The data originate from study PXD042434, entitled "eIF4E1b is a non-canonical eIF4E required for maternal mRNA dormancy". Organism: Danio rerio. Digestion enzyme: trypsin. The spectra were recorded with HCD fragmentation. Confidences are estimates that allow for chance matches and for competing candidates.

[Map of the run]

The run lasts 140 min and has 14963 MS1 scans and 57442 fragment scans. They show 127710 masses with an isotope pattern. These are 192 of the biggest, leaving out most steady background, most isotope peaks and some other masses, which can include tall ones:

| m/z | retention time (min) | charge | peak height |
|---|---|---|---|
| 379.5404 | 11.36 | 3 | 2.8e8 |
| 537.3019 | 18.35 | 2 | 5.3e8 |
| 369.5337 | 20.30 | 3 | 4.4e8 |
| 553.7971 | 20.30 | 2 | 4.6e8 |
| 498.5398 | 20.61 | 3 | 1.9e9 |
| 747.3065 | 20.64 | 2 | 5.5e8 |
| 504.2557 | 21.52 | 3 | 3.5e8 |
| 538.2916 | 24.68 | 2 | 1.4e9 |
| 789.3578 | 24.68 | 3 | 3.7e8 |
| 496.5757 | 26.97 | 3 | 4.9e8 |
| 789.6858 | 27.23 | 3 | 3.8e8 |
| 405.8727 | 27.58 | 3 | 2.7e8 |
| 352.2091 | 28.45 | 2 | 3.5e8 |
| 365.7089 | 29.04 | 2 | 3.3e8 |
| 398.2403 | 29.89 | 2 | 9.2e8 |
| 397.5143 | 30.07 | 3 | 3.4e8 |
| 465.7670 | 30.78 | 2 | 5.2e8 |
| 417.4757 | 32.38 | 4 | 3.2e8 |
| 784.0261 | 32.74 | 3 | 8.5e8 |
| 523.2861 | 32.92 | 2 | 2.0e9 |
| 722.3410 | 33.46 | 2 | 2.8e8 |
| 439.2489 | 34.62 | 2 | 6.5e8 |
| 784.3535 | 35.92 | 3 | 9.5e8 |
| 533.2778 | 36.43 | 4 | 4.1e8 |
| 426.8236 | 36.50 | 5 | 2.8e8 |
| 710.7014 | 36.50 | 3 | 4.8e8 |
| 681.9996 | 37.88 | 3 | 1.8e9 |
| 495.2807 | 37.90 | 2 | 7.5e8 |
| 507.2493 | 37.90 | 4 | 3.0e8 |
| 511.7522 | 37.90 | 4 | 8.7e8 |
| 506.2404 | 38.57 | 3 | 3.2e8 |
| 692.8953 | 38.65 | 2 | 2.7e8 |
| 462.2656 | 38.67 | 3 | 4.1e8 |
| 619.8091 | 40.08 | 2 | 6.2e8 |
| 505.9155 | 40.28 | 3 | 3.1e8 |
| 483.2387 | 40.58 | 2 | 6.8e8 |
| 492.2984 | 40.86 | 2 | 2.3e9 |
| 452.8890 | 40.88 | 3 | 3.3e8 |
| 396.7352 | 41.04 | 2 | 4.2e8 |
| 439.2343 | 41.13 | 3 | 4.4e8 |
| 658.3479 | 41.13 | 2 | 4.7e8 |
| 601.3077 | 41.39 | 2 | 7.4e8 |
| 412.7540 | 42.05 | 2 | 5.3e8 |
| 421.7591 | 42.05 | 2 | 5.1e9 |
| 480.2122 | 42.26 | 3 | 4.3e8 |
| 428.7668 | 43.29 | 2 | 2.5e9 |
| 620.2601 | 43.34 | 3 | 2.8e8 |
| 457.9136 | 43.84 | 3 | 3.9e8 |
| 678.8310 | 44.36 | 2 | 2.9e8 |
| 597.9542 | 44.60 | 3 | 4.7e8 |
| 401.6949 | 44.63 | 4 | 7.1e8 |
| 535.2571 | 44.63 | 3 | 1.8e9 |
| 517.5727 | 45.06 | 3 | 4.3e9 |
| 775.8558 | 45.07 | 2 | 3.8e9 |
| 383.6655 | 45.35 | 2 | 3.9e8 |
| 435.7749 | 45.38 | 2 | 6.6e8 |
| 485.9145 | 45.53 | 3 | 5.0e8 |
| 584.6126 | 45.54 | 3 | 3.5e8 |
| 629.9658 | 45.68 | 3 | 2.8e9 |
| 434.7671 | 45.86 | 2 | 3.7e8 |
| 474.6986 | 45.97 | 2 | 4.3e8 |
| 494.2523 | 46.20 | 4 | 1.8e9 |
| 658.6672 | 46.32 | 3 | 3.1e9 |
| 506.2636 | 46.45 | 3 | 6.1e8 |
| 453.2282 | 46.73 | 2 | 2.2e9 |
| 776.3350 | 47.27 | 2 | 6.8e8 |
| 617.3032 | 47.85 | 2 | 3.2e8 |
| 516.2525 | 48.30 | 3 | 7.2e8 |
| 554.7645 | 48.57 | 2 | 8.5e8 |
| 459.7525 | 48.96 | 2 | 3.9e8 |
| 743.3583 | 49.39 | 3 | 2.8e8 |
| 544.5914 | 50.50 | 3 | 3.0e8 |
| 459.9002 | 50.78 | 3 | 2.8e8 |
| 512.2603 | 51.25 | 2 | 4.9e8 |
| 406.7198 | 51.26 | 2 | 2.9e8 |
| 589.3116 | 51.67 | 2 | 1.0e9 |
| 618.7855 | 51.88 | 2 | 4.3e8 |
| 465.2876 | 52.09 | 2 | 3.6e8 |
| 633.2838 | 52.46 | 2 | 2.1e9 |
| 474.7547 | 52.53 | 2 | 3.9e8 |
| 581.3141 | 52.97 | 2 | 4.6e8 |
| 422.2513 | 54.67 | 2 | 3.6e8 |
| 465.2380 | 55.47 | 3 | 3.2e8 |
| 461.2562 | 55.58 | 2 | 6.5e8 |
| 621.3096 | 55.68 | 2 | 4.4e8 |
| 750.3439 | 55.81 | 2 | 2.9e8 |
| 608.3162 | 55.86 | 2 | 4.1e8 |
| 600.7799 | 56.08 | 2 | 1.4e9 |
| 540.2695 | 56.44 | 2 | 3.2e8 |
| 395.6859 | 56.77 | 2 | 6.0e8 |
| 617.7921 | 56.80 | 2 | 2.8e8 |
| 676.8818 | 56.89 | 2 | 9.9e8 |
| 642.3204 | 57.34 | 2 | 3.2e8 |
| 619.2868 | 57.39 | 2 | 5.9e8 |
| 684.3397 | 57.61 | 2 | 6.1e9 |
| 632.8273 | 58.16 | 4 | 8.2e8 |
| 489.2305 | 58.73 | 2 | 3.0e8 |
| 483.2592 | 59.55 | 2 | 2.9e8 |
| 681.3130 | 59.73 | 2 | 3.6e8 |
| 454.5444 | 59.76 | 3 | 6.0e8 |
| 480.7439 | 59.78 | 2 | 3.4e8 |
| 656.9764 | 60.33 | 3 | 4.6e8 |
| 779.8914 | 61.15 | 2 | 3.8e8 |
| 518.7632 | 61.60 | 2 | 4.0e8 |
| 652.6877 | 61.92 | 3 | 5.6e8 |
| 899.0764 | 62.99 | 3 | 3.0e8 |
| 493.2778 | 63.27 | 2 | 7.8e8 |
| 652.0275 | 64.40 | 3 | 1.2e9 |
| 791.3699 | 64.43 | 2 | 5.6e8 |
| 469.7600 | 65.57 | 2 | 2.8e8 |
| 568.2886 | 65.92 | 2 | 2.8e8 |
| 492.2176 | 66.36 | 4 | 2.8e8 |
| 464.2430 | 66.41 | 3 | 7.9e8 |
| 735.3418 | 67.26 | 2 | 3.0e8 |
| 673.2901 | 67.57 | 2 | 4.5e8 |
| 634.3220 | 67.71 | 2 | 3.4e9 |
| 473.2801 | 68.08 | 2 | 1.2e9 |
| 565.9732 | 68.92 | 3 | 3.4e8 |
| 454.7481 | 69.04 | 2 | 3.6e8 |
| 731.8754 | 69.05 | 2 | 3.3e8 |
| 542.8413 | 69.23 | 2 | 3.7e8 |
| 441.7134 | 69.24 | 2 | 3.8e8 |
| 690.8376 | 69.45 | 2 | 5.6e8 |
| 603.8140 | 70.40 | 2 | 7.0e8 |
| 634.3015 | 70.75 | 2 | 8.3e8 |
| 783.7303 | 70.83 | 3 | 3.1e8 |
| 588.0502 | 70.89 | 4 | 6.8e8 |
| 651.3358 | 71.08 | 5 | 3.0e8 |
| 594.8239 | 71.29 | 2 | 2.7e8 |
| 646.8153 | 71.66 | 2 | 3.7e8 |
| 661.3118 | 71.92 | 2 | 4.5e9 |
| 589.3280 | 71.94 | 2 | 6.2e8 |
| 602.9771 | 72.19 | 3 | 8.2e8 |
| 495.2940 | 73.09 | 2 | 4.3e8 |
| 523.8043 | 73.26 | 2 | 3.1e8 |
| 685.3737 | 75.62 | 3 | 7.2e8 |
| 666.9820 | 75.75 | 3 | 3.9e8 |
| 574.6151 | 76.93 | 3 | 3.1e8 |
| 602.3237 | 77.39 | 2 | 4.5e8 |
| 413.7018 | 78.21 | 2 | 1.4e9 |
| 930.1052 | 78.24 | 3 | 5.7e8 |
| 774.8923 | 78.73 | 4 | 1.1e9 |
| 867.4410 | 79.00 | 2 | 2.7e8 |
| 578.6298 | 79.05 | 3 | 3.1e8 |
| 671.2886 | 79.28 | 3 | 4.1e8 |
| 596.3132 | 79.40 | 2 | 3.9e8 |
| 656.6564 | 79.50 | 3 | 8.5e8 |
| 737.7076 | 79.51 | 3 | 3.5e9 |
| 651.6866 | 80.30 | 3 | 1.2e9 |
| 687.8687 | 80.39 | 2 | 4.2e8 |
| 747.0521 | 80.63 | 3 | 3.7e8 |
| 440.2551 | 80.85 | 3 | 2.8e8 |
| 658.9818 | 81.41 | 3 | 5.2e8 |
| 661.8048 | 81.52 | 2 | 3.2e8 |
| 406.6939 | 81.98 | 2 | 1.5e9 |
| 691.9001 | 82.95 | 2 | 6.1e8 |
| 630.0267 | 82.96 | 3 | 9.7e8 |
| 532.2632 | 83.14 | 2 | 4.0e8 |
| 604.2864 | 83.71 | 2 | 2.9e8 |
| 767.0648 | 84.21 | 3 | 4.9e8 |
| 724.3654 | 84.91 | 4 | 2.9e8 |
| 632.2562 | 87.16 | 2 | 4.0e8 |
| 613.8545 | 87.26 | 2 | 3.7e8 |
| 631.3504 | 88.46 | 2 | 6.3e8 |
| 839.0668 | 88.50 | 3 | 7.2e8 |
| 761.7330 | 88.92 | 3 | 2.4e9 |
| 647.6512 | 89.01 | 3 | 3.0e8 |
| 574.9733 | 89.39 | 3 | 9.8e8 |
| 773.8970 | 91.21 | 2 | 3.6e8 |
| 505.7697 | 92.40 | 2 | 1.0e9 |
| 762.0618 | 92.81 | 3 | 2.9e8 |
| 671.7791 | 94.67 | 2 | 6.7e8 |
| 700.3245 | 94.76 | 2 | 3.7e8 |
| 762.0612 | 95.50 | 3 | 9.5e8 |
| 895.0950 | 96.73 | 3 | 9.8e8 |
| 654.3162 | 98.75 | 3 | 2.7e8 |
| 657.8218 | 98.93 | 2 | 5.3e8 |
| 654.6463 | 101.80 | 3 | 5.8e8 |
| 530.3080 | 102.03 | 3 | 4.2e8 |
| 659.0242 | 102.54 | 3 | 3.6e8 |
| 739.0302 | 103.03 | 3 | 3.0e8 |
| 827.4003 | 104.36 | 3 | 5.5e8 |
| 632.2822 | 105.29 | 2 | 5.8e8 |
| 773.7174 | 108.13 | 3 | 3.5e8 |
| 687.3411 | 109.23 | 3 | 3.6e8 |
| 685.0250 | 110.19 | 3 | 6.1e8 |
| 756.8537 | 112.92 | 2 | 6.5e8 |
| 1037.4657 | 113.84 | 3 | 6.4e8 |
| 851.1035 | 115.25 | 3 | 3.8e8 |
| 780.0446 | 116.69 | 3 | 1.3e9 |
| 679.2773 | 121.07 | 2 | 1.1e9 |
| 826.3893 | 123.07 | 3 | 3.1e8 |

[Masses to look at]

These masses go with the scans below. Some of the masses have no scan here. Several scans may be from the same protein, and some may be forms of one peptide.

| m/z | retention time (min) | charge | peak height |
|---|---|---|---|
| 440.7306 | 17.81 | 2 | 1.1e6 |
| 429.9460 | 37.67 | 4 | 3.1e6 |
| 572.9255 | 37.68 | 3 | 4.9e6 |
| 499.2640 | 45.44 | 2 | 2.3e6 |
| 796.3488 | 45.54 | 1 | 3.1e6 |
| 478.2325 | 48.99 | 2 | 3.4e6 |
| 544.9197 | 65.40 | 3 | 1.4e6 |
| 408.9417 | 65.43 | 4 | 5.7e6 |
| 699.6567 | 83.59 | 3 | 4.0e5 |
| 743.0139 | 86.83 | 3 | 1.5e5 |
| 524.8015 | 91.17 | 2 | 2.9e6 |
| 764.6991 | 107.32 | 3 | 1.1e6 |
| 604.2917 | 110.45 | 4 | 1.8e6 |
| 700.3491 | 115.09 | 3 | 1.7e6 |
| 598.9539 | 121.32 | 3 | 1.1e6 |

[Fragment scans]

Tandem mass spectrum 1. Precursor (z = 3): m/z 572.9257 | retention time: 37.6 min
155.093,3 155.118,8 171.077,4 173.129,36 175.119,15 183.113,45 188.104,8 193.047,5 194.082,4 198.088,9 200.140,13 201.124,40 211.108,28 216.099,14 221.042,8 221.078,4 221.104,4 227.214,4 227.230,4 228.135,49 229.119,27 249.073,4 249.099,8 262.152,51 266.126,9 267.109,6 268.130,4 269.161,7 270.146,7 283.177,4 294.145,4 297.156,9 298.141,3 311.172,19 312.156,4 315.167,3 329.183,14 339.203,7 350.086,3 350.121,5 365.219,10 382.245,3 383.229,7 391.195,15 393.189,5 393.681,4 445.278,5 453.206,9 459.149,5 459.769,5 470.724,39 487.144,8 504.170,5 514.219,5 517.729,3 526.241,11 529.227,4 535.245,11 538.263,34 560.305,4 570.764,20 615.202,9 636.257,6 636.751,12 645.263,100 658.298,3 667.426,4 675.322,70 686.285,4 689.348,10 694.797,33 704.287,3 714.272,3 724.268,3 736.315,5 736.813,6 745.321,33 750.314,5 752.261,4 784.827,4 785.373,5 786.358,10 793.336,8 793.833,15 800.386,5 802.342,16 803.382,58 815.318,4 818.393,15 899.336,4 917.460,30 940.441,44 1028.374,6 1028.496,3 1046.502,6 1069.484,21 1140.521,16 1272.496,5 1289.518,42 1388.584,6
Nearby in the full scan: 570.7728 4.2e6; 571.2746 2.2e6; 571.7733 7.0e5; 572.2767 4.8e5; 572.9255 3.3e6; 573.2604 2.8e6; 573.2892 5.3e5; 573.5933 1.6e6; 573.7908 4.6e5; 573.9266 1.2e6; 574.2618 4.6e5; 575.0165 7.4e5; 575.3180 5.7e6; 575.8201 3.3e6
ID: LNTVC[+45.9877]AEHQHFESR - 90%
Protein: Unconventional myosin-Ib (myo1b, A0A8M1RIU5)
Interpreted peaks: 173.129 (int(TV-CO)) | 175.119 (y1+) | 183.113 (int(TV-H2O)) | 188.104 (int(NT-CO)) | 193.047 (int(C[+45.9877]A-CO)) | 198.088 (int(NT-H2O)) | 200.140 (a2+) | 201.124 (int(TV)) | 211.108 (b2-NH3+) | 216.099 (int(NT)) | 221.042 (int(C[+45.9877]A)) | 221.078 (int(VC[+45.9877]-CO)) | 228.135 (b2+) | 249.073 (int(VC[+45.9877])) | 249.099 (int(EH-H2O)) | 262.152 (y2+) | 266.126 (int(HQ)) | 267.109 (int(EH)) | 297.156 (int(NTV-H2O)) | 311.172 (b3-H2O+) | 312.156 (b3-NH3+) | 315.167 (int(NTV)) | 329.183 (b3+) | 350.086 (int(C[+45.9877]AE)) | 350.121 (int(TVC[+45.9877])) | 391.195 (y3+) | 393.189 (y6-H2O++) | 393.681 (y6-NH3++) | 470.724 (y7++) | 487.144 (int(C[+45.9877]AEH)) | 526.241 (y8-H2O++) | 535.245 (y8++) | 538.263 (y4+) | 570.764 (y9++) | 636.257 (y10-H2O++) | 636.751 (y10-NH3++) | 645.263 (y10++) | 658.298 (y5-NH3+) | 675.322 (y5+) | 686.285 (y11-NH3++) | 694.797 (y11++) | 736.315 (y12-H2O++) | 736.813 (y12-NH3++) | 745.321 (y12++) | 785.373 (y6-H2O+) | 786.358 (y6-NH3+) | 793.336 (y13-H2O++) | 793.833 (y13-NH3++) | 802.342 (y13++) | 803.382 (y6+) | 940.441 (y7+) | 1069.484 (y8+) | 1140.521 (y9+) | 1272.496 (y10-NH3+) | 1289.518 (y10+) | 1388.584 (y11+)

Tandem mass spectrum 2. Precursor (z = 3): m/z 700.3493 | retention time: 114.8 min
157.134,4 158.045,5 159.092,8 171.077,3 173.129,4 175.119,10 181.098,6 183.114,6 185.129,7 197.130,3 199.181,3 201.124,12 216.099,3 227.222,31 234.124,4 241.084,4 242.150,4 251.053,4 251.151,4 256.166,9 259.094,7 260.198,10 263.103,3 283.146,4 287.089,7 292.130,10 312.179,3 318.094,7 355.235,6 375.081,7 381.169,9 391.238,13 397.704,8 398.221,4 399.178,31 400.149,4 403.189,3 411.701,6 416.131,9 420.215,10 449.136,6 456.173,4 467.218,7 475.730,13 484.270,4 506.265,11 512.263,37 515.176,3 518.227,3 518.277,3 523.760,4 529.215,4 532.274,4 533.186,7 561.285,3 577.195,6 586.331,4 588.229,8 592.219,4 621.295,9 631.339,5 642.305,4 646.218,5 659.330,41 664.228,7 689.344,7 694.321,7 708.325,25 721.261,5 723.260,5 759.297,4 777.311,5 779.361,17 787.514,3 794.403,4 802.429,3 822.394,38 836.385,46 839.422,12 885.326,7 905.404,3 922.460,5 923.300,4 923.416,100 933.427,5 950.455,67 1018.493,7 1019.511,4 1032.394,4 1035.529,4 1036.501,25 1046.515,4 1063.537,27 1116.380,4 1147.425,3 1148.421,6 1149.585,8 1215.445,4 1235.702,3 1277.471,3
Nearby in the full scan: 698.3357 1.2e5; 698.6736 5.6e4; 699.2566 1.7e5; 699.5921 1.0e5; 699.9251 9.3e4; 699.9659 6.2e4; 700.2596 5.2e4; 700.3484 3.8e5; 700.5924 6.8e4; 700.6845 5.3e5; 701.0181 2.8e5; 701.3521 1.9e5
ID: NFHIFYQLLSGASDDMLK - 99%
Protein: Unconventional myosin-Ib (myo1b, A0A8M1RIU5)
Interpreted peaks: 173.129 (int(LS-CO)) | 183.114 (int(LS-H2O)) | 201.124 (int(LS)) | 216.099 (int(SGA)) | 234.124 (a2+) | 242.150 (int(QL)) | 251.151 (int(HI)) | 260.198 (y2+) | 292.130 (int(YQ)) | 318.094 (int(SDD)) | 355.235 (int(QLL)) | 381.169 (b3-H2O+) | 391.238 (y3+) | 398.221 (int(FHI)) | 399.178 (b3+) | 403.189 (b6-NH3++) | 411.701 (b6++) | 449.136 (int(SDDM)) | 467.218 (b7-NH3++) | 475.730 (b7++) | 484.270 (a4+) | 506.265 (y4+) | 512.263 (b4+) | 523.760 (b8-NH3++) | 532.274 (b8++) | 561.285 (int(HIFY)) | 621.295 (y5+) | 631.339 (a5+) | 642.305 (b5-NH3+) | 659.330 (b5+) | 708.325 (y6+) | 779.361 (y7+) | 794.403 (a6+) | 822.394 (b6+) | 836.385 (y8+) | 905.404 (y9-H2O+) | 922.460 (a7+) | 923.416 (y9+) | 933.427 (b7-NH3+) | 950.455 (b7+) | 1018.493 (y10-H2O+) | 1036.501 (y10+) | 1046.515 (b8-NH3+) | 1063.537 (b8+) | 1149.585 (y11+)

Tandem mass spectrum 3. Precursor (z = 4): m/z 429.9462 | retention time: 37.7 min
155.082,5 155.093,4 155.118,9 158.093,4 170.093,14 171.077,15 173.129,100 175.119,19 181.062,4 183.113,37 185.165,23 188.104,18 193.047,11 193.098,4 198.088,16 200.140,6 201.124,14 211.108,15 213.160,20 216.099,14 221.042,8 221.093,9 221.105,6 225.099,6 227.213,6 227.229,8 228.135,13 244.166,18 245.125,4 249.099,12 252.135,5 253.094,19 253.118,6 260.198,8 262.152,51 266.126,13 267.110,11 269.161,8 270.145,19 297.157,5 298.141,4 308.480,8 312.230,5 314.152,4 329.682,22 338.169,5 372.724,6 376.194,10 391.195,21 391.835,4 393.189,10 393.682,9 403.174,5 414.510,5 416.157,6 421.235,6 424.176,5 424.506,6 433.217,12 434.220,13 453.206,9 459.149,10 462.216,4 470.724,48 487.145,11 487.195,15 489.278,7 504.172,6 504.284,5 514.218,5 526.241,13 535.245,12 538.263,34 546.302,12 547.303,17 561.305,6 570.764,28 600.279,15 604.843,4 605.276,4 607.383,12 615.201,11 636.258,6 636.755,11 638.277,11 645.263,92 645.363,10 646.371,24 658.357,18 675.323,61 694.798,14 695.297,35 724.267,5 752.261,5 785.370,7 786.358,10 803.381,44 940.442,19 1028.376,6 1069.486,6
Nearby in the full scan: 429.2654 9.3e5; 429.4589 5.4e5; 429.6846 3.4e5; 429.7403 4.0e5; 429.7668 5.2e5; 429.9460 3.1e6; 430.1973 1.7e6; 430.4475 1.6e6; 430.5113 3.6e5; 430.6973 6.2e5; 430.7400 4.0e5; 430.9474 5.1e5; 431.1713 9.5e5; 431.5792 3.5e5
The same neutral mass as scan 1, at another charge and at about the same time. Shared peaks include scan 1's y6+, y7+, y7++, y8+, y8++, y9++, y10++ and y11++.
ID: LNTVC[+45.9877]AEHQHFESR - 90%
Protein: Unconventional myosin-Ib (myo1b, A0A8M1RIU5)
Interpreted peaks: 158.093 (y1-NH3+) | 173.129 (int(TV-CO)) | 175.119 (y1+) | 183.113 (int(TV-H2O)) | 188.104 (int(NT-CO)) | 193.047 (int(C[+45.9877]A-CO)) | 198.088 (int(NT-H2O)) | 200.140 (a2+) | 201.124 (int(TV)) | 211.108 (b2-NH3+) | 216.099 (int(NT)) | 221.042 (int(C[+45.9877]A)) | 228.135 (b2+) | 245.125 (y2-NH3+) | 249.099 (int(EH-H2O)) | 262.152 (y2+) | 266.126 (int(HQ)) | 267.110 (int(EH)) | 314.152 (y7+++) | 338.169 (y5++) | 391.195 (y3+) | 393.189 (y6-H2O++) | 393.682 (y6-NH3++) | 462.216 (y7-NH3++) | 470.724 (y7++) | 487.145 (int(C[+45.9877]AEH)) | 526.241 (y8-H2O++) | 535.245 (y8++) | 538.263 (y4+) | 570.764 (y9++) | 636.258 (y10-H2O++) | 636.755 (y10-NH3++) | 645.263 (y10++) | 675.323 (y5+) | 694.798 (y11++) | 785.370 (y6-H2O+) | 786.358 (y6-NH3+) | 803.381 (y6+) | 940.442 (y7+) | 1069.486 (y8+)

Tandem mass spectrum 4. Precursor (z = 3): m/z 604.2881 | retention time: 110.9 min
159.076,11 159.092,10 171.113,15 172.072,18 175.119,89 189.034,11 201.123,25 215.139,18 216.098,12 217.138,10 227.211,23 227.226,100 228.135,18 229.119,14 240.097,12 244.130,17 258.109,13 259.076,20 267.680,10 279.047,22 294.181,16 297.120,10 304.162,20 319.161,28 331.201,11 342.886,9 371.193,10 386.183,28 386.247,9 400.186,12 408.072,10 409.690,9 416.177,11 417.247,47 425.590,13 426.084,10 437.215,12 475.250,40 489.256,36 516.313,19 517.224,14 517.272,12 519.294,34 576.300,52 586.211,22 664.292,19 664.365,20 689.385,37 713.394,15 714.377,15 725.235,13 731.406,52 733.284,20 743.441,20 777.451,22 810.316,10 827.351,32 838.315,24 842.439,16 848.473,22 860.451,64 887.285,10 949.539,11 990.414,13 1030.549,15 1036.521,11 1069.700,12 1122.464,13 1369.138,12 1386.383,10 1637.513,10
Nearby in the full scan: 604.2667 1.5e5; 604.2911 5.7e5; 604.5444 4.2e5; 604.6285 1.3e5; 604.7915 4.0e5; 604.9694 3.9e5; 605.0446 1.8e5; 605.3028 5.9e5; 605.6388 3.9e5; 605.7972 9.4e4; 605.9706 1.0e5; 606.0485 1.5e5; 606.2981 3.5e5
ID: EM[+15.9949]C[+45.9877]ELLGIEQSVLER - 90%
Protein: Unconventional myosin-Ib (myo1b, A0A8M1RIU5)
Interpreted peaks: 175.119 (y1+) | 259.076 (b2-H2O+) | 304.162 (y2+) | 371.193 (int(IEQ)) | 408.072 (b3-H2O+) | 417.247 (y3+) | 426.084 (b3+) | 516.313 (y4+) | 713.394 (y6-H2O+) | 714.377 (y6-NH3+) | 731.406 (y6+) | 810.316 (a7+) | 838.315 (b7+) | 842.439 (y7-H2O+) | 860.451 (y7+) | 1030.549 (y9+)
Likely co-fragmented peptide: TFHMFYYMLTGVGDK (3+, m/z 603.95): 319.161 (y3+) | 386.183 (b3+) | 475.250 (y5+) | 517.224 (b4+) | 576.300 (y6+) | 664.292 (b5+) | 689.385 (y7+) | 827.351 (b6+) | 990.414 (b7+)

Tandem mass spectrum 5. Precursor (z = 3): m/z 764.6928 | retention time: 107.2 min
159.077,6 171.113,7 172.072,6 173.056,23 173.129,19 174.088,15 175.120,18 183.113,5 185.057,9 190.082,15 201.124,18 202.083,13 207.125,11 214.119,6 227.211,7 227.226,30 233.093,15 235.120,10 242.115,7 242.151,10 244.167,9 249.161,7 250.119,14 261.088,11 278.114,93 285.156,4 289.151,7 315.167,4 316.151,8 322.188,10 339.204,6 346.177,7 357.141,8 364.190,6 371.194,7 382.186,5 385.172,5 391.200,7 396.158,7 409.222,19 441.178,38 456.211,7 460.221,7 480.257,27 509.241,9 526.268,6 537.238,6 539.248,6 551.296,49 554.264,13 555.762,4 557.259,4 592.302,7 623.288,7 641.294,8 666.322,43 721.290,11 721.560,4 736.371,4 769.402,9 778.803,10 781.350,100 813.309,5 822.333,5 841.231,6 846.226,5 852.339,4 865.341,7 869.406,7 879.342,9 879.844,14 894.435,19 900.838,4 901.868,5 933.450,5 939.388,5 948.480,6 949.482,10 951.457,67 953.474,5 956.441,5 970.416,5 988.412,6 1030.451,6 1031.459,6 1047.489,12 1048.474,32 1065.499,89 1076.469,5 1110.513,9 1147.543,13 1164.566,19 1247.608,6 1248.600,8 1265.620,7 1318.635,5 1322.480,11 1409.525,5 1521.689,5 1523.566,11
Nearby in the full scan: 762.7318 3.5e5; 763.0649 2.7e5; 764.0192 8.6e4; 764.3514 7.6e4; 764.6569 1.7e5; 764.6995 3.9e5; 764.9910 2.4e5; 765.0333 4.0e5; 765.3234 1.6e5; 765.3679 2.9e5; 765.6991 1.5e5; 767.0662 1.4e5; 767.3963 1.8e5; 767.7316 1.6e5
ID: YNYLSLDSATVNGLDDAASFR - 90%
Protein: Unconventional myosin-Ib (myo1b, A0A8M1RIU5)
Interpreted peaks: 159.077 (int(SA)) | 171.113 (int(GL)) | 172.072 (int(NG)) | 173.129 (int(LS-CO)) | 175.120 (y1+) | 183.113 (int(LS-H2O)) | 201.124 (int(LS)) | 214.119 (int(VN)) | 250.119 (a2+) | 261.088 (b2-NH3+) | 278.114 (b2+) | 285.156 (int(NGL)) | 315.167 (int(TVN)) | 316.151 (int(SLD)) | 322.188 (y2+) | 346.177 (int(YLS-H2O)) | 364.190 (int(YLS)) | 391.200 (int(NYL)) | 409.222 (y3+) | 441.178 (b3+) | 480.257 (y4+) | 526.268 (a4+) | 537.238 (b4-NH3+) | 551.296 (y5+) | 554.264 (b4+) | 623.288 (b5-H2O+) | 641.294 (b5+) | 666.322 (y6+) | 736.371 (b6-H2O+) | 781.350 (y7+) | 869.406 (b7+) | 894.435 (y8+) | 933.450 (y9-H2O+) | 951.457 (y9+) | 956.441 (b8+) | 1047.489 (y10-H2O+) | 1048.474 (y10-NH3+) | 1065.499 (y10+) | 1110.513 (b10-H2O+) | 1147.543 (y11-NH3+) | 1164.566 (y11+) | 1247.608 (y12-H2O+) | 1248.600 (y12-NH3+) | 1265.620 (y12+) | 1318.635 (y13-H2O+) | 1521.689 (y15-NH3+)

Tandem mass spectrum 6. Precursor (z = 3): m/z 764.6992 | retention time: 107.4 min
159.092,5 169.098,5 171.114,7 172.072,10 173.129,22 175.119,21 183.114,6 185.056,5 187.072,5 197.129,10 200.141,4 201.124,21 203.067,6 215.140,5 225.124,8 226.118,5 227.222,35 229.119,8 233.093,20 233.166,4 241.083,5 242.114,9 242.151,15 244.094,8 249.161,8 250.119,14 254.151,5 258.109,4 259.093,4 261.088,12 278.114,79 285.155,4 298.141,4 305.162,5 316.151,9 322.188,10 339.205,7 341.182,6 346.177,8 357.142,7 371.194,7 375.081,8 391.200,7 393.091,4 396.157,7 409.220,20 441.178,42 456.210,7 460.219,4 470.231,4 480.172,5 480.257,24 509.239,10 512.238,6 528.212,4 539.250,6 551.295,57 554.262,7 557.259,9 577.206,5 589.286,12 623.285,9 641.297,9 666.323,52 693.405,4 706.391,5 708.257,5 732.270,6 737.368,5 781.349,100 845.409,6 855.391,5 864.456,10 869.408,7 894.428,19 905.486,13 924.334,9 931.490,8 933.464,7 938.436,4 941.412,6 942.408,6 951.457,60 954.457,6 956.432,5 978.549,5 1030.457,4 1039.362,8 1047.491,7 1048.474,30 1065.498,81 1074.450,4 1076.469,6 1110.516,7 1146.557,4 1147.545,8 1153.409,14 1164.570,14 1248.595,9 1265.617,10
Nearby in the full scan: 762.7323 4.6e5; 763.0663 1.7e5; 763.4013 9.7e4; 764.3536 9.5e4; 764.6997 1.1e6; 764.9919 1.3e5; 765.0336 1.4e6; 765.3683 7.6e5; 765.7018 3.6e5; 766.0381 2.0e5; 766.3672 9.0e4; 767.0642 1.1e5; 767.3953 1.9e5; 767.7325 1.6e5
Same precursor as scan 5 and at about the same time. Shared peaks include scan 5's y5+, y6+, y7+, y8+, y9+, y10+, y11+ and y12+.
ID: YNYLSLDSATVNGLDDAASFR - 99%
Protein: Unconventional myosin-Ib (myo1b, A0A8M1RIU5)
Interpreted peaks: 171.114 (int(GL)) | 172.072 (int(NG)) | 173.129 (int(LS-CO)) | 175.119 (y1+) | 183.114 (int(LS-H2O)) | 185.056 (int(DS-H2O)) | 187.072 (int(DA)) | 201.124 (int(LS)) | 203.067 (int(DS)) | 250.119 (a2+) | 258.109 (int(DAA)) | 261.088 (b2-NH3+) | 278.114 (b2+) | 285.155 (int(NGL)) | 298.141 (int(SLD-H2O)) | 305.162 (y2-NH3+) | 316.151 (int(SLD)) | 322.188 (y2+) | 391.200 (int(NYL)) | 409.220 (y3+) | 441.178 (b3+) | 480.257 (y4+) | 551.295 (y5+) | 554.262 (b4+) | 623.285 (b5-H2O+) | 641.297 (b5+) | 666.323 (y6+) | 781.349 (y7+) | 869.408 (b7+) | 894.428 (y8+) | 938.436 (b8-H2O+) | 951.457 (y9+) | 956.432 (b8+) | 1047.491 (y10-H2O+) | 1048.474 (y10-NH3+) | 1065.498 (y10+) | 1110.516 (b10-H2O+) | 1146.557 (y11-H2O+) | 1147.545 (y11-NH3+) | 1164.570 (y11+) | 1248.595 (y12-NH3+) | 1265.617 (y12+)
Likely co-fragmented peptide: VEDASDDVIFVGVLQESQAVVHEPESEK (4+, m/z 764.63): 229.119 (b2+) | 589.286 (y5+) | 732.270 (b7+) | 855.391 (y7+) | 954.457 (y8+)

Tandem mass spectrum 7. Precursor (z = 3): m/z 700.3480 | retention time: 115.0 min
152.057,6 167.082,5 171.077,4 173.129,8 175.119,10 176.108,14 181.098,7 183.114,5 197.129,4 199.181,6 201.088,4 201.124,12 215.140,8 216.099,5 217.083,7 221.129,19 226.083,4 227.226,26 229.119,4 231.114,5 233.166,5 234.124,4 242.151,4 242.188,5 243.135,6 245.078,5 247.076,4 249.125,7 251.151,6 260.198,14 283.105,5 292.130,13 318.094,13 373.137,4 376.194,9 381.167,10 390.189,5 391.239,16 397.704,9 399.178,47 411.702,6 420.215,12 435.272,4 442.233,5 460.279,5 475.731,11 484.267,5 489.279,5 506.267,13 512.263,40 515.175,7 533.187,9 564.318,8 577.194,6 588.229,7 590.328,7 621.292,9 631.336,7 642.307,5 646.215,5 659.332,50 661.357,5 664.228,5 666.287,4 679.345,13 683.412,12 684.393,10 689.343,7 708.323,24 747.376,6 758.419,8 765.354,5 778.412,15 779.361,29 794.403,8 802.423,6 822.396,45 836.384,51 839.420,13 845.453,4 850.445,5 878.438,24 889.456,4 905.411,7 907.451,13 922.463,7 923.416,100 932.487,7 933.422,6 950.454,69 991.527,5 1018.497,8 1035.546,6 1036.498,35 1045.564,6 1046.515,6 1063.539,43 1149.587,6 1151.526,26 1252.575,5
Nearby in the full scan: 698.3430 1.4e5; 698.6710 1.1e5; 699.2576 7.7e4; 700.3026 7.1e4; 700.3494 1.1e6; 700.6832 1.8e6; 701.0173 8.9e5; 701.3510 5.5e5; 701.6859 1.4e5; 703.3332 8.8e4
The same precursor as scan 2 and at about the same time. Recurring here: scan 2's y4+, y5+, y6+, y7+, y8+, y9+, y10+ and y11+.
ID: NFHIFYQLLSGASDDMLK - 99%
Protein: Unconventional myosin-Ib (myo1b, A0A8M1RIU5)
Interpreted peaks: 173.129 (int(LS-CO)) | 183.114 (int(LS-H2O)) | 201.124 (int(LS)) | 216.099 (int(SGA)) | 234.124 (a2+) | 242.151 (int(QL)) | 242.188 (y2-H2O+) | 247.076 (int(DM)) | 251.151 (int(HI)) | 260.198 (y2+) | 292.130 (int(YQ)) | 318.094 (int(SDD)) | 381.167 (b3-H2O+) | 390.189 (y7++) | 391.239 (y3+) | 399.178 (b3+) | 411.702 (b6++) | 475.731 (b7++) | 484.267 (a4+) | 506.267 (y4+) | 512.263 (b4+) | 621.292 (y5+) | 631.336 (a5+) | 642.307 (b5-NH3+) | 659.332 (b5+) | 708.323 (y6+) | 779.361 (y7+) | 794.403 (a6+) | 822.396 (b6+) | 836.384 (y8+) | 905.411 (y9-H2O+) | 922.463 (a7+) | 923.416 (y9+) | 933.422 (b7-NH3+) | 950.454 (b7+) | 1018.497 (y10-H2O+) | 1035.546 (a8+) | 1036.498 (y10+) | 1046.515 (b8-NH3+) | 1063.539 (b8+) | 1149.587 (y11+)

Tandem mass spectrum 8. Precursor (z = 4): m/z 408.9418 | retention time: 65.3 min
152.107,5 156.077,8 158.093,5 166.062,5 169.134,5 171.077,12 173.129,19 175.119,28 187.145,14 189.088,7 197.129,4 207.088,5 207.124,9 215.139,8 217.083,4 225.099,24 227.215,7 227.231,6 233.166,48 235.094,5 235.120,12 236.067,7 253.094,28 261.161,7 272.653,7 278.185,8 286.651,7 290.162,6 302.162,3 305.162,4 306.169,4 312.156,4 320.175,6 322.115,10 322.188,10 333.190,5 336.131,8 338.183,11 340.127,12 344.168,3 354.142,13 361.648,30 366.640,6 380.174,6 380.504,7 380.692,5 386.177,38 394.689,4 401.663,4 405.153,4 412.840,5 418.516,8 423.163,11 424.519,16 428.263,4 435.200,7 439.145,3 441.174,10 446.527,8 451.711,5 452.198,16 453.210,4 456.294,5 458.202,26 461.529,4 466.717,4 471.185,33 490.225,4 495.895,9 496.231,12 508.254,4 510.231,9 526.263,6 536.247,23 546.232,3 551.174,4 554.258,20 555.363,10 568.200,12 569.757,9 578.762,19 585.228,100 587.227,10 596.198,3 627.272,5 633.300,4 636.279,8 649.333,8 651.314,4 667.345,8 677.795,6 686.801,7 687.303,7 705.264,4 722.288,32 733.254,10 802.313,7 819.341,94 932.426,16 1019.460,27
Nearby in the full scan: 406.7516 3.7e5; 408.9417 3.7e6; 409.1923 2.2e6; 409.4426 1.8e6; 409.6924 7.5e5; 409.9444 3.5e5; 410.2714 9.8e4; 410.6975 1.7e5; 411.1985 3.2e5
ID: FLTDHSLPHNC[+45.9877]FR - 90%
Protein: Unconventional myosin-Ib (myo1b, A0A8M1RIU5)
Interpreted peaks: 158.093 (y1-NH3+) | 175.119 (y1+) | 187.145 (int(LT-CO)) | 189.088 (int(TD-CO)) | 197.129 (int(LT-H2O)) | 207.088 (int(HS-H2O)) | 207.124 (int(PH-CO)) | 215.139 (int(LT)) | 217.083 (int(TD)) | 225.099 (int(HS)) | 233.166 (a2+) | 235.120 (int(PH)) | 253.094 (int(DH)) | 261.161 (b2+) | 305.162 (y2-NH3+) | 320.175 (int(HSL-H2O)) | 322.115 (int(DHS-H2O)) | 322.188 (y2+) | 336.131 (int(TDH-H2O)) | 338.183 (int(HSL)) | 340.127 (int(DHS)) | 354.142 (int(TDH)) | 361.648 (y5++) | 386.177 (y9+++) | 401.663 (y6-NH3++) | 424.519 (y10+++) | 441.174 (int(TDHS)) | 453.210 (int(DHSL)) | 458.202 (y11+++) | 466.717 (y7++) | 471.185 (y3+) | 495.895 (y12+++) | 496.231 (y12+++ iso1) | 510.231 (y8++) | 568.200 (y4-NH3+) | 569.757 (y9-H2O++) | 578.762 (y9++) | 585.228 (y4+) | 627.272 (y10-H2O++) | 636.279 (y10++) | 677.795 (y11-H2O++) | 686.801 (y11++) | 687.303 (y11++ iso1) | 705.264 (y5-NH3+) | 722.288 (y5+) | 802.313 (y6-NH3+) | 819.341 (y6+) | 932.426 (y7+) | 1019.460 (y8+)

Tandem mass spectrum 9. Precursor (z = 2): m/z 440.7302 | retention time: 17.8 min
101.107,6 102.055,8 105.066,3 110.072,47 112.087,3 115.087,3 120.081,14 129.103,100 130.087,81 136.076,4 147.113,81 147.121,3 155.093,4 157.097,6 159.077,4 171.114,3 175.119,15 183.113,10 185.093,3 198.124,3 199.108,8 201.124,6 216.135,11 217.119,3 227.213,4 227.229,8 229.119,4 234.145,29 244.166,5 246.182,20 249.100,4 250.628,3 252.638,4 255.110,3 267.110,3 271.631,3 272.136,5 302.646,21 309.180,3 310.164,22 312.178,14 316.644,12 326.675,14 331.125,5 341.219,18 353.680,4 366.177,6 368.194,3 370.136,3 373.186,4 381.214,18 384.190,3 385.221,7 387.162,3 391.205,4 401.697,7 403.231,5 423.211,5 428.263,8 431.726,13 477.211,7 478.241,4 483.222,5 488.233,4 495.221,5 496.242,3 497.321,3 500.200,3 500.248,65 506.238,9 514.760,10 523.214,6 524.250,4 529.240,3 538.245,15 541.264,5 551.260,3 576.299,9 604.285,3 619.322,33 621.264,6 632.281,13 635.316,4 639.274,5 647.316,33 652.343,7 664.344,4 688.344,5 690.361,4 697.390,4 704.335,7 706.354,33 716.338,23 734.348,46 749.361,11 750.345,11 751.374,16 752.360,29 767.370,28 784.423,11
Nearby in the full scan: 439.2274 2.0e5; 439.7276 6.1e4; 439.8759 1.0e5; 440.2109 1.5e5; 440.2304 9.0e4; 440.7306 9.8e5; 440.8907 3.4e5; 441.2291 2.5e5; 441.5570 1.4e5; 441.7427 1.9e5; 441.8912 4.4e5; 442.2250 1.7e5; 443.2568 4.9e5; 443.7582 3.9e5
ID: LDRDFSK - 99%
Protein: Unconventional myosin-Ib (myo1b, A0A8M1RIU5)
Interpreted peaks: 101.107 (imm(K)) | 112.087 (imm(R-NH3)) | 120.081 (imm(F)) | 129.103 (y1-H2O+) | 130.087 (y1-NH3+) | 147.113 (y1+) | 201.124 (a2+) | 216.135 (y2-H2O+) | 217.119 (y2-NH3+) | 229.119 (b2+) | 234.145 (y2+) | 250.628 (b4++) | 272.136 (int(DR)) | 326.675 (y5++) | 368.194 (b3-NH3+) | 381.214 (y3+) | 384.190 (y6++) | 385.221 (b3+) | 387.162 (int(DRD)) | 431.726 (precursor-H2O++) | 483.222 (b4-NH3+) | 496.242 (y4+) | 500.248 (b4+) | 506.238 (int(RDFS)) | 619.322 (a5+) | 635.316 (y5-NH3+) | 647.316 (b5+) | 652.343 (y5+) | 706.354 (a6+) | 716.338 (b6-H2O+) | 734.348 (b6+) | 749.361 (y6-H2O+) | 750.345 (y6-NH3+) | 767.370 (y6+)

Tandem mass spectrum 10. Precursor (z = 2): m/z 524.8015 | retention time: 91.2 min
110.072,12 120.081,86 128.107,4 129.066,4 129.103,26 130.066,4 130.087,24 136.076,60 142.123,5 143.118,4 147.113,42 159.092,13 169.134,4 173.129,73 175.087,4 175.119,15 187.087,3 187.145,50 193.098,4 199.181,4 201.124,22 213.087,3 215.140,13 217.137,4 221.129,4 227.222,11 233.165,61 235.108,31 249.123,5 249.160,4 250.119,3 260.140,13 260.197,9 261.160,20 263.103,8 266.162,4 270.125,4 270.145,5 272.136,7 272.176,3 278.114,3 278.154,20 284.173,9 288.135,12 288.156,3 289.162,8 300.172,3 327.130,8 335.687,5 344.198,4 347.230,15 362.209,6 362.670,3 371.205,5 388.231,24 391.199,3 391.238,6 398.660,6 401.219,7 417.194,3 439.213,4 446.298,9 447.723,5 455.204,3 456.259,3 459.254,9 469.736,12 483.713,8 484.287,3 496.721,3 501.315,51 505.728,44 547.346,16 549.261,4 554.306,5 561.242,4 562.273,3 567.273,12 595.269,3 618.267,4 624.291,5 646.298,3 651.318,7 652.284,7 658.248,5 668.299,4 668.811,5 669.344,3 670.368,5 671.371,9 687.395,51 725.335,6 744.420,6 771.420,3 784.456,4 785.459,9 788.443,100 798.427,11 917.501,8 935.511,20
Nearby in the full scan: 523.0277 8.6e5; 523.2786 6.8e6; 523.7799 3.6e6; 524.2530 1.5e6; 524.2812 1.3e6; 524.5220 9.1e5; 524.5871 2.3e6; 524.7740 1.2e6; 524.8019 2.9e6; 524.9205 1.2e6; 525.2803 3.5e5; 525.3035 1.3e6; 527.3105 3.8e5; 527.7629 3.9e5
ID: LFTWLVNR - 99%
Protein: Unconventional myosin-Ib (myo1b, A0A8M1RIU5)
Interpreted peaks: 120.081 (imm(F)) | 159.092 (imm(W)) | 175.119 (y1+) | 233.165 (a2+) | 261.160 (b2+) | 272.136 (y2-NH3+) | 289.162 (y2+) | 335.687 (y5-NH3++) | 344.198 (y5++) | 362.209 (b3+) | 371.205 (y3-NH3+) | 388.231 (y3+) | 401.219 (int(TWL)) | 459.254 (y7-H2O++) | 484.287 (y4-NH3+) | 501.315 (y4+) | 670.368 (y5-NH3+) | 687.395 (y5+) | 771.420 (y6-NH3+) | 788.443 (y6+) | 917.501 (y7-H2O+) | 935.511 (y7+)

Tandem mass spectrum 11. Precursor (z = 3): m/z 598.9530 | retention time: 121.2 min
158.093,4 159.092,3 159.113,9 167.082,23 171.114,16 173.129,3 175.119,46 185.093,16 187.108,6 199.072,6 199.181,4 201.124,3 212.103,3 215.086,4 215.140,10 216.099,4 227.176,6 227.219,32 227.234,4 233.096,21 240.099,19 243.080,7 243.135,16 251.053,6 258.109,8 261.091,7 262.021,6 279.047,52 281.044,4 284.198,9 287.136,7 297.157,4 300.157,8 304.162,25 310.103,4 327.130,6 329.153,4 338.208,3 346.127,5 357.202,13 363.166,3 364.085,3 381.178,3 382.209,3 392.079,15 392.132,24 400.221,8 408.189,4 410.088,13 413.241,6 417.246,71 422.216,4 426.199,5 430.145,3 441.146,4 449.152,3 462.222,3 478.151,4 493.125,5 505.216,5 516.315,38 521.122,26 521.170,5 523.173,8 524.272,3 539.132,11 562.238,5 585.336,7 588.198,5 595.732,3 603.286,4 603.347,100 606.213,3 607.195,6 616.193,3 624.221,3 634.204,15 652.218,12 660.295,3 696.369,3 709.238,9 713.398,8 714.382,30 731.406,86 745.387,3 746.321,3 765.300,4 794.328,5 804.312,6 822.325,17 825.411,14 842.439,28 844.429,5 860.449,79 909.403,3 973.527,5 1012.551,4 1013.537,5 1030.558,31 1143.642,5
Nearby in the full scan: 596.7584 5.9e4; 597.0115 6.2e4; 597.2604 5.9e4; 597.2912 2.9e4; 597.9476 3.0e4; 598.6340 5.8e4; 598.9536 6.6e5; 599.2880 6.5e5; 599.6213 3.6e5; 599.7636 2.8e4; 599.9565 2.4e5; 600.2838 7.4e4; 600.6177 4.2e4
Compared with scan 4, this peptide measures about 16.01 Da lighter. Recurring here: scan 4's y1+, y2+, y3+, y4+, y6+, y7+ and y9+. Shifted by that mass: that scan's b3+ to 410.088, b7+ to 822.325.
ID: EMC[+45.9877]ELLGIEQSVLER - 90%
Protein: Unconventional myosin-Ib (myo1b, A0A8M1RIU5)
Interpreted peaks: 158.093 (y1-NH3+) | 159.113 (int(SV-CO)) | 171.114 (int(LG)) | 175.119 (y1+) | 187.108 (int(SV)) | 199.181 (int(LL-CO)) | 215.140 (int(EL-CO)) | 216.099 (int(QS)) | 227.176 (int(LL)) | 233.096 (a2+) | 240.099 (int(EQ-H2O)) | 243.080 (b2-H2O+) | 243.135 (int(EL)) | 251.053 (int(C[+45.9877]E-CO)) | 258.109 (int(EQ)) | 261.091 (b2+) | 279.047 (int(C[+45.9877]E)) | 281.044 (int(MC[+45.9877])) | 284.198 (int(LLG)) | 287.136 (y2-NH3+) | 300.157 (int(GIE)) | 304.162 (y2+) | 357.202 (y6-H2O++) | 392.079 (b3-H2O+) | 392.132 (int(C[+45.9877]EL)) | 400.221 (y3-NH3+) | 410.088 (b3+) | 413.241 (int(ELLG)) | 417.246 (y3+) | 422.216 (y7-NH3++) | 505.216 (int(C[+45.9877]ELL)) | 516.315 (y4+) | 521.122 (b4-H2O+) | 523.173 (int(MC[+45.9877]EL)) | 539.132 (b4+) | 585.336 (y5-H2O+) | 603.347 (y5+) | 624.221 (a5+) | 634.204 (b5-H2O+) | 652.218 (b5+) | 713.398 (y6-H2O+) | 714.382 (y6-NH3+) | 731.406 (y6+) | 765.300 (b6+) | 794.328 (a7+) | 804.312 (b7-H2O+) | 822.325 (b7+) | 842.439 (y7-H2O+) | 860.449 (y7+) | 973.527 (y8+) | 1012.551 (y9-H2O+) | 1013.537 (y9-NH3+) | 1030.558 (y9+) | 1143.642 (y10+)

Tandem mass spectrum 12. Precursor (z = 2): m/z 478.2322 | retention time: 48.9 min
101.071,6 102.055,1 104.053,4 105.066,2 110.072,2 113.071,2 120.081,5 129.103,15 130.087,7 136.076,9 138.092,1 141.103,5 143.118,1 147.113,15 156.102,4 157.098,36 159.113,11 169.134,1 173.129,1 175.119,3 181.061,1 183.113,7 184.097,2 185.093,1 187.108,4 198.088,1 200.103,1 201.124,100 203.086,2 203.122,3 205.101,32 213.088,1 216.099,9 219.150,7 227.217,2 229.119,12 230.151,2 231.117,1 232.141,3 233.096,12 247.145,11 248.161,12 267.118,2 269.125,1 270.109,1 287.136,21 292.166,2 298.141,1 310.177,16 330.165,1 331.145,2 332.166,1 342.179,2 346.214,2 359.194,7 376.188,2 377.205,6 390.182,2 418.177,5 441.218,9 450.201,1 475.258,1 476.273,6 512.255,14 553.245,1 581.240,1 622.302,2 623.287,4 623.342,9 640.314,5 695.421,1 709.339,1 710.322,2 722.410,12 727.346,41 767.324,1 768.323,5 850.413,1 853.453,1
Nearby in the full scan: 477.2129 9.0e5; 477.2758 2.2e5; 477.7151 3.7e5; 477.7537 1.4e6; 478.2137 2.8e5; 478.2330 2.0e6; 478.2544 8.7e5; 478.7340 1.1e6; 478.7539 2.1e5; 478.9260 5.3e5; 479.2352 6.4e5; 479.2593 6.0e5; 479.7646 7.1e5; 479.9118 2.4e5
ID: DLSQAMYK - 99%
Protein: Unconventional myosin-Ib (myo1b, A0A8M1RIU5)
Interpreted peaks: 101.071 (imm(Q)) | 104.053 (imm(M)) | 129.103 (y1-H2O+) | 130.087 (y1-NH3+) | 136.076 (imm(Y)) | 147.113 (y1+) | 198.088 (int(SQ-H2O)) | 200.103 (int(QA)) | 201.124 (a2+) | 203.086 (int(AM)) | 216.099 (int(SQ)) | 229.119 (b2+) | 269.125 (int(SQA-H2O)) | 287.136 (int(SQA)) | 292.166 (y2-H2O+) | 298.141 (b3-H2O+) | 310.177 (y2+) | 331.145 (int(QAM)) | 418.177 (int(SQAM)) | 441.218 (y3+) | 512.255 (y4+) | 623.287 (y5-NH3+) | 640.314 (y5+) | 709.339 (y6-H2O+) | 710.322 (y6-NH3+) | 727.346 (y6+)
Likely co-fragmented peptide: TMVFVETK (2+, m/z 477.75): 233.096 (b2+) | 248.161 (y2+) | 332.166 (b3+) | 377.205 (y3+) | 476.273 (y4+) | 623.342 (y5+) | 722.410 (y6+) | 853.453 (y7+)

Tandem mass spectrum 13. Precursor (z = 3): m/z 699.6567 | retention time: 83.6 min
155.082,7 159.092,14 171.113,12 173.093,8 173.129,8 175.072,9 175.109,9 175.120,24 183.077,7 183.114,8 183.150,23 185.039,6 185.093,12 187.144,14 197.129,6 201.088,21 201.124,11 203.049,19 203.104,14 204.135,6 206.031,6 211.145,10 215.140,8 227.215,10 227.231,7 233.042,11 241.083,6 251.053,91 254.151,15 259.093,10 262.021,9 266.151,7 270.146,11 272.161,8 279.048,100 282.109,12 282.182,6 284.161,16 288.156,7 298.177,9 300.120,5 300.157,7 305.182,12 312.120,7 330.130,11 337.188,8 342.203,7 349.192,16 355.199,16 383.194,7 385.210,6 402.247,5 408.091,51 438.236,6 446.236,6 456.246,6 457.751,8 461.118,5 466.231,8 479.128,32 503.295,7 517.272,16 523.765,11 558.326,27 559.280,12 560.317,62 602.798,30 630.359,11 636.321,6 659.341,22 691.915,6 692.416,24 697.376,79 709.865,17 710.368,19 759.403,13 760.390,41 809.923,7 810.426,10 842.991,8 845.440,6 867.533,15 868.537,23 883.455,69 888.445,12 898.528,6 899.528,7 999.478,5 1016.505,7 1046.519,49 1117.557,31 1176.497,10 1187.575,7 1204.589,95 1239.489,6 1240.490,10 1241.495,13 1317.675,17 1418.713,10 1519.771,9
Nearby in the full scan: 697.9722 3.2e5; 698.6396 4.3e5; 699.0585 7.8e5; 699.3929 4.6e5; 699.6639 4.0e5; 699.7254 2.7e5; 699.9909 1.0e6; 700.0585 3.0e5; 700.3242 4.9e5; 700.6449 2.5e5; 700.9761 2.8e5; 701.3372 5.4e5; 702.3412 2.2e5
ID: C[+45.9877]EEAVTTISAYWHGTQVR - 90%
Protein: a variant or close relative of Unconventional myosin-Ib (myo1b, A0A8M1RIU5)
Interpreted peaks: 159.092 (imm(W)) | 171.113 (int(AV)) | 173.093 (int(EA-CO)) | 173.129 (int(VT-CO)) | 175.109 (int(TT-CO)) | 175.120 (y1+) | 183.077 (int(EA-H2O)) | 183.114 (int(VT-H2O)) | 185.093 (int(TT-H2O)) | 187.144 (int(TI-CO)) | 197.129 (int(TI-H2O)) | 201.088 (int(EA)) | 201.124 (int(VT)) | 203.104 (int(TT)) | 215.140 (int(TI)) | 241.083 (int(EE-H2O)) | 251.053 (a2+) | 254.151 (int(AVT-H2O)) | 259.093 (int(EE)) | 272.161 (int(AVT)) | 279.048 (b2+) | 300.157 (int(EAV)) | 312.120 (int(EEA-H2O)) | 330.130 (int(EEA)) | 349.192 (y6++) | 402.247 (y3+) | 408.091 (b3+) | 461.118 (b4-H2O+) | 479.128 (b4+) | 503.295 (y4+) | 523.765 (y8++) | 559.280 (y9++) | 560.317 (y5+) | 602.798 (y10++) | 659.341 (y11++) | 697.376 (y6+) | 709.865 (y12++) | 710.368 (y12++ iso1) | 760.390 (y13++) | 809.923 (y14++) | 810.426 (y14++ iso1) | 845.440 (y15++) | 883.455 (y7+) | 1046.519 (y8+) | 1117.557 (y9+) | 1204.589 (y10+) | 1317.675 (y11+) | 1418.713 (y12+) | 1519.771 (y13+)

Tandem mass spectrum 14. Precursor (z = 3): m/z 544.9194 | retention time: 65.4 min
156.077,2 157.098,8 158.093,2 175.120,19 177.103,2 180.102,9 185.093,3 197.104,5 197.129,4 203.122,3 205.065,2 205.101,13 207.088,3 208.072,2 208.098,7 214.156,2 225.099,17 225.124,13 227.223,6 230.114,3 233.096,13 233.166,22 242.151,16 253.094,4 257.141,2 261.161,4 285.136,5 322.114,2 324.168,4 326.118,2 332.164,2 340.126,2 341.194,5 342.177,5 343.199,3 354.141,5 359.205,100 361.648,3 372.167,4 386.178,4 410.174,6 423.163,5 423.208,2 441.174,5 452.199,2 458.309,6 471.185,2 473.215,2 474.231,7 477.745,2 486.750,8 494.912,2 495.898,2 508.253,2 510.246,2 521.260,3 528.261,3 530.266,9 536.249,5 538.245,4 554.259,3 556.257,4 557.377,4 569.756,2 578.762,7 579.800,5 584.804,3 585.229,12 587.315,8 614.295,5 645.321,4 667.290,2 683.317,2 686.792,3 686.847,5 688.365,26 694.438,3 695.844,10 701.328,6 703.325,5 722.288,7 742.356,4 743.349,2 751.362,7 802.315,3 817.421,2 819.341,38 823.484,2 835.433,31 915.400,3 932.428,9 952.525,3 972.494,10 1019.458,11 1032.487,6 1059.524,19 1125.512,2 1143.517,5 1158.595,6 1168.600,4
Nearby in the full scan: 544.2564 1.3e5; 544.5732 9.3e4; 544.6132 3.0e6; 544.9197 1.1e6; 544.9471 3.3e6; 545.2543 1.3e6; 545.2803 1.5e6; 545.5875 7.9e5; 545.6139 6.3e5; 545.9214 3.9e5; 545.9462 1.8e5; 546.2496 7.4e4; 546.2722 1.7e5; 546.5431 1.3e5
The same neutral mass as scan 8, in a different charge state and at about the same time. Shared peaks include scan 8's y4+, y5+, y5++, y6+, y7+, y8+, y9++ and y12+++.
ID: FLTDHSLPHNC[+45.9877]FR - 90%
Protein: Unconventional myosin-Ib (myo1b, A0A8M1RIU5)
Interpreted peaks: 158.093 (y1-NH3+) | 175.120 (y1+) | 233.166 (a2+) | 261.161 (b2+) | 322.114 (int(DHS-H2O)) | 340.126 (int(DHS)) | 354.141 (int(TDH)) | 361.648 (y5++) | 410.174 (y6++) | 441.174 (int(TDHS)) | 471.185 (y3+) | 495.898 (y12+++) | 569.756 (y9-H2O++) | 578.762 (y9++) | 585.229 (y4+) | 614.295 (b5+) | 683.317 (b6-H2O+) | 701.328 (b6+) | 722.288 (y5+) | 743.349 (y12++) | 802.315 (y6-NH3+) | 819.341 (y6+) | 915.400 (y7-NH3+) | 932.428 (y7+) | 1019.458 (y8+)
Likely co-fragmented peptide: IM(ox)GFSEEEHVGLLR (3+, m/z 544.94): 458.309 (y4+) | 557.377 (y5+) | 694.438 (y6+) | 823.484 (y7+) | 952.525 (y8+) | 1168.600 (y10+)

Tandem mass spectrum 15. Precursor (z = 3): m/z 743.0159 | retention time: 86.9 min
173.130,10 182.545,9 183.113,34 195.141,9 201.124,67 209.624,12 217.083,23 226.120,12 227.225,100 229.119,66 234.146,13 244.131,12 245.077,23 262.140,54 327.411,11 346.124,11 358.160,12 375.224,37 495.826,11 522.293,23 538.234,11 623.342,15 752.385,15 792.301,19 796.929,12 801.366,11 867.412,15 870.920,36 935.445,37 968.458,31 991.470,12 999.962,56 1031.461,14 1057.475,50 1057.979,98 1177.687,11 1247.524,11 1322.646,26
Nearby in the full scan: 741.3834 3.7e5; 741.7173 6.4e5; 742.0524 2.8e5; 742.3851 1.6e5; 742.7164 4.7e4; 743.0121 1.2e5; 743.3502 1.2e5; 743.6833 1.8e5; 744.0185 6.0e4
ID: LDEEC[+45.9877]LRPGTVTDETFLDK - 90%
Protein: Unconventional myosin-Ib (myo1b, A0A8M1RIU5)
Interpreted peaks: 201.124 (a2+) | 217.083 (int(TD)) | 229.119 (b2+) | 244.131 (y2-H2O+) | 245.077 (int(DE)) | 262.140 (y2+) | 346.124 (int(TDE)) | 358.160 (b3+) | 375.224 (y3+) | 522.293 (y4+) | 623.342 (y5+) | 752.385 (y6+) | 867.412 (y7+) | 870.920 (y15++) | 935.445 (y16++) | 968.458 (y8+) | 999.962 (y17++) | 1057.475 (y18++) | 1057.979 (y18++ iso1) | 1322.646 (y12+)

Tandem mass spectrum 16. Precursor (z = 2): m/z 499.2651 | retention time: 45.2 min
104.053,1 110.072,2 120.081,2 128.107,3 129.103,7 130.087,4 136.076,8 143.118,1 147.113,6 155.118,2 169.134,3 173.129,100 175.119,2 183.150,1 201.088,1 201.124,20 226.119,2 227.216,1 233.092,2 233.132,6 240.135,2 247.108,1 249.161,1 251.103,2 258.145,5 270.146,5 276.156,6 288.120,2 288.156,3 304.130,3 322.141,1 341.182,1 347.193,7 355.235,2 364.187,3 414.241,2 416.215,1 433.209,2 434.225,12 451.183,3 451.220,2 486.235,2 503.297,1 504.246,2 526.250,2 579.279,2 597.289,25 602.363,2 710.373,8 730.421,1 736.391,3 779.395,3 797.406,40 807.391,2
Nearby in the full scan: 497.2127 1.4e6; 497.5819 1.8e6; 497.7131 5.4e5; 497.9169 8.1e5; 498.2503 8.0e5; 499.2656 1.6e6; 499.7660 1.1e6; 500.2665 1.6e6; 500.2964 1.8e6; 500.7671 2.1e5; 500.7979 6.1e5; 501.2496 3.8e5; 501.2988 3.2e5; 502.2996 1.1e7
ID: SLSIYSAEK - 99%
Protein: Unconventional myosin-Ib (myo1b, A0A8M1RIU5)
Interpreted peaks: 129.103 (y1-H2O+) | 130.087 (y1-NH3+) | 136.076 (imm(Y)) | 147.113 (y1+) | 173.129 (a2+) | 201.088 (int(AE)) | 201.124 (b2+) | 233.092 (int(YS-H2O)) | 251.103 (int(YS)) | 258.145 (y2-H2O+) | 270.146 (b3-H2O+) | 276.156 (y2+) | 288.120 (int(SAE)) | 288.156 (b3+) | 304.130 (int(YSA-H2O)) | 322.141 (int(YSA)) | 347.193 (y3+) | 364.187 (int(SIY)) | 416.215 (y4-H2O+) | 434.225 (y4+) | 451.183 (int(YSAE)) | 451.220 (int(SIYS)) | 579.279 (y5-H2O+) | 597.289 (y5+) | 710.373 (y6+) | 779.395 (y7-H2O+) | 797.406 (y7+)

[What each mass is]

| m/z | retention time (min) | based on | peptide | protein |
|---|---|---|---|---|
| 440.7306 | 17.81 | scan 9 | LDRDFSK | myo1b |
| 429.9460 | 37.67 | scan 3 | LNTVC[+45.9877]AEHQHFESR | myo1b |
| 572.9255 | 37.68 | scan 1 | LNTVC[+45.9877]AEHQHFESR | myo1b |
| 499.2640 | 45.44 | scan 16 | SLSIYSAEK | myo1b |
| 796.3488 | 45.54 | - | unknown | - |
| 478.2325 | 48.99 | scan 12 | DLSQAMYK | myo1b |
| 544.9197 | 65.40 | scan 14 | FLTDHSLPHNC[+45.9877]FR | myo1b |
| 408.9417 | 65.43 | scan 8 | FLTDHSLPHNC[+45.9877]FR | myo1b |
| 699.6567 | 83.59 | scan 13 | C[+45.9877]EEAVTTISAYWHGTQVR | a variant or close relative of myo1b |
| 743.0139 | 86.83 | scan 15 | LDEEC[+45.9877]LRPGTVTDETFLDK | myo1b |
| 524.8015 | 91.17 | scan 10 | LFTWLVNR | myo1b |
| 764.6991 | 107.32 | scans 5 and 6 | YNYLSLDSATVNGLDDAASFR | myo1b |
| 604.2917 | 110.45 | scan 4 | EM[+15.9949]C[+45.9877]ELLGIEQSVLER | myo1b |
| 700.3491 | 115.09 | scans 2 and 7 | NFHIFYQLLSGASDDMLK | myo1b |
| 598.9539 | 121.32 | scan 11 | EMC[+45.9877]ELLGIEQSVLER | myo1b |

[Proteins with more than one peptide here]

- Scans 1, 2, 3, 4, 5, 6, 7, 8, 9, 10, 11, 12, 13, 14, 15 and 16: 11 peptides of Unconventional myosin-Ib (myo1b, A0A8M1RIU5) or of its close relatives.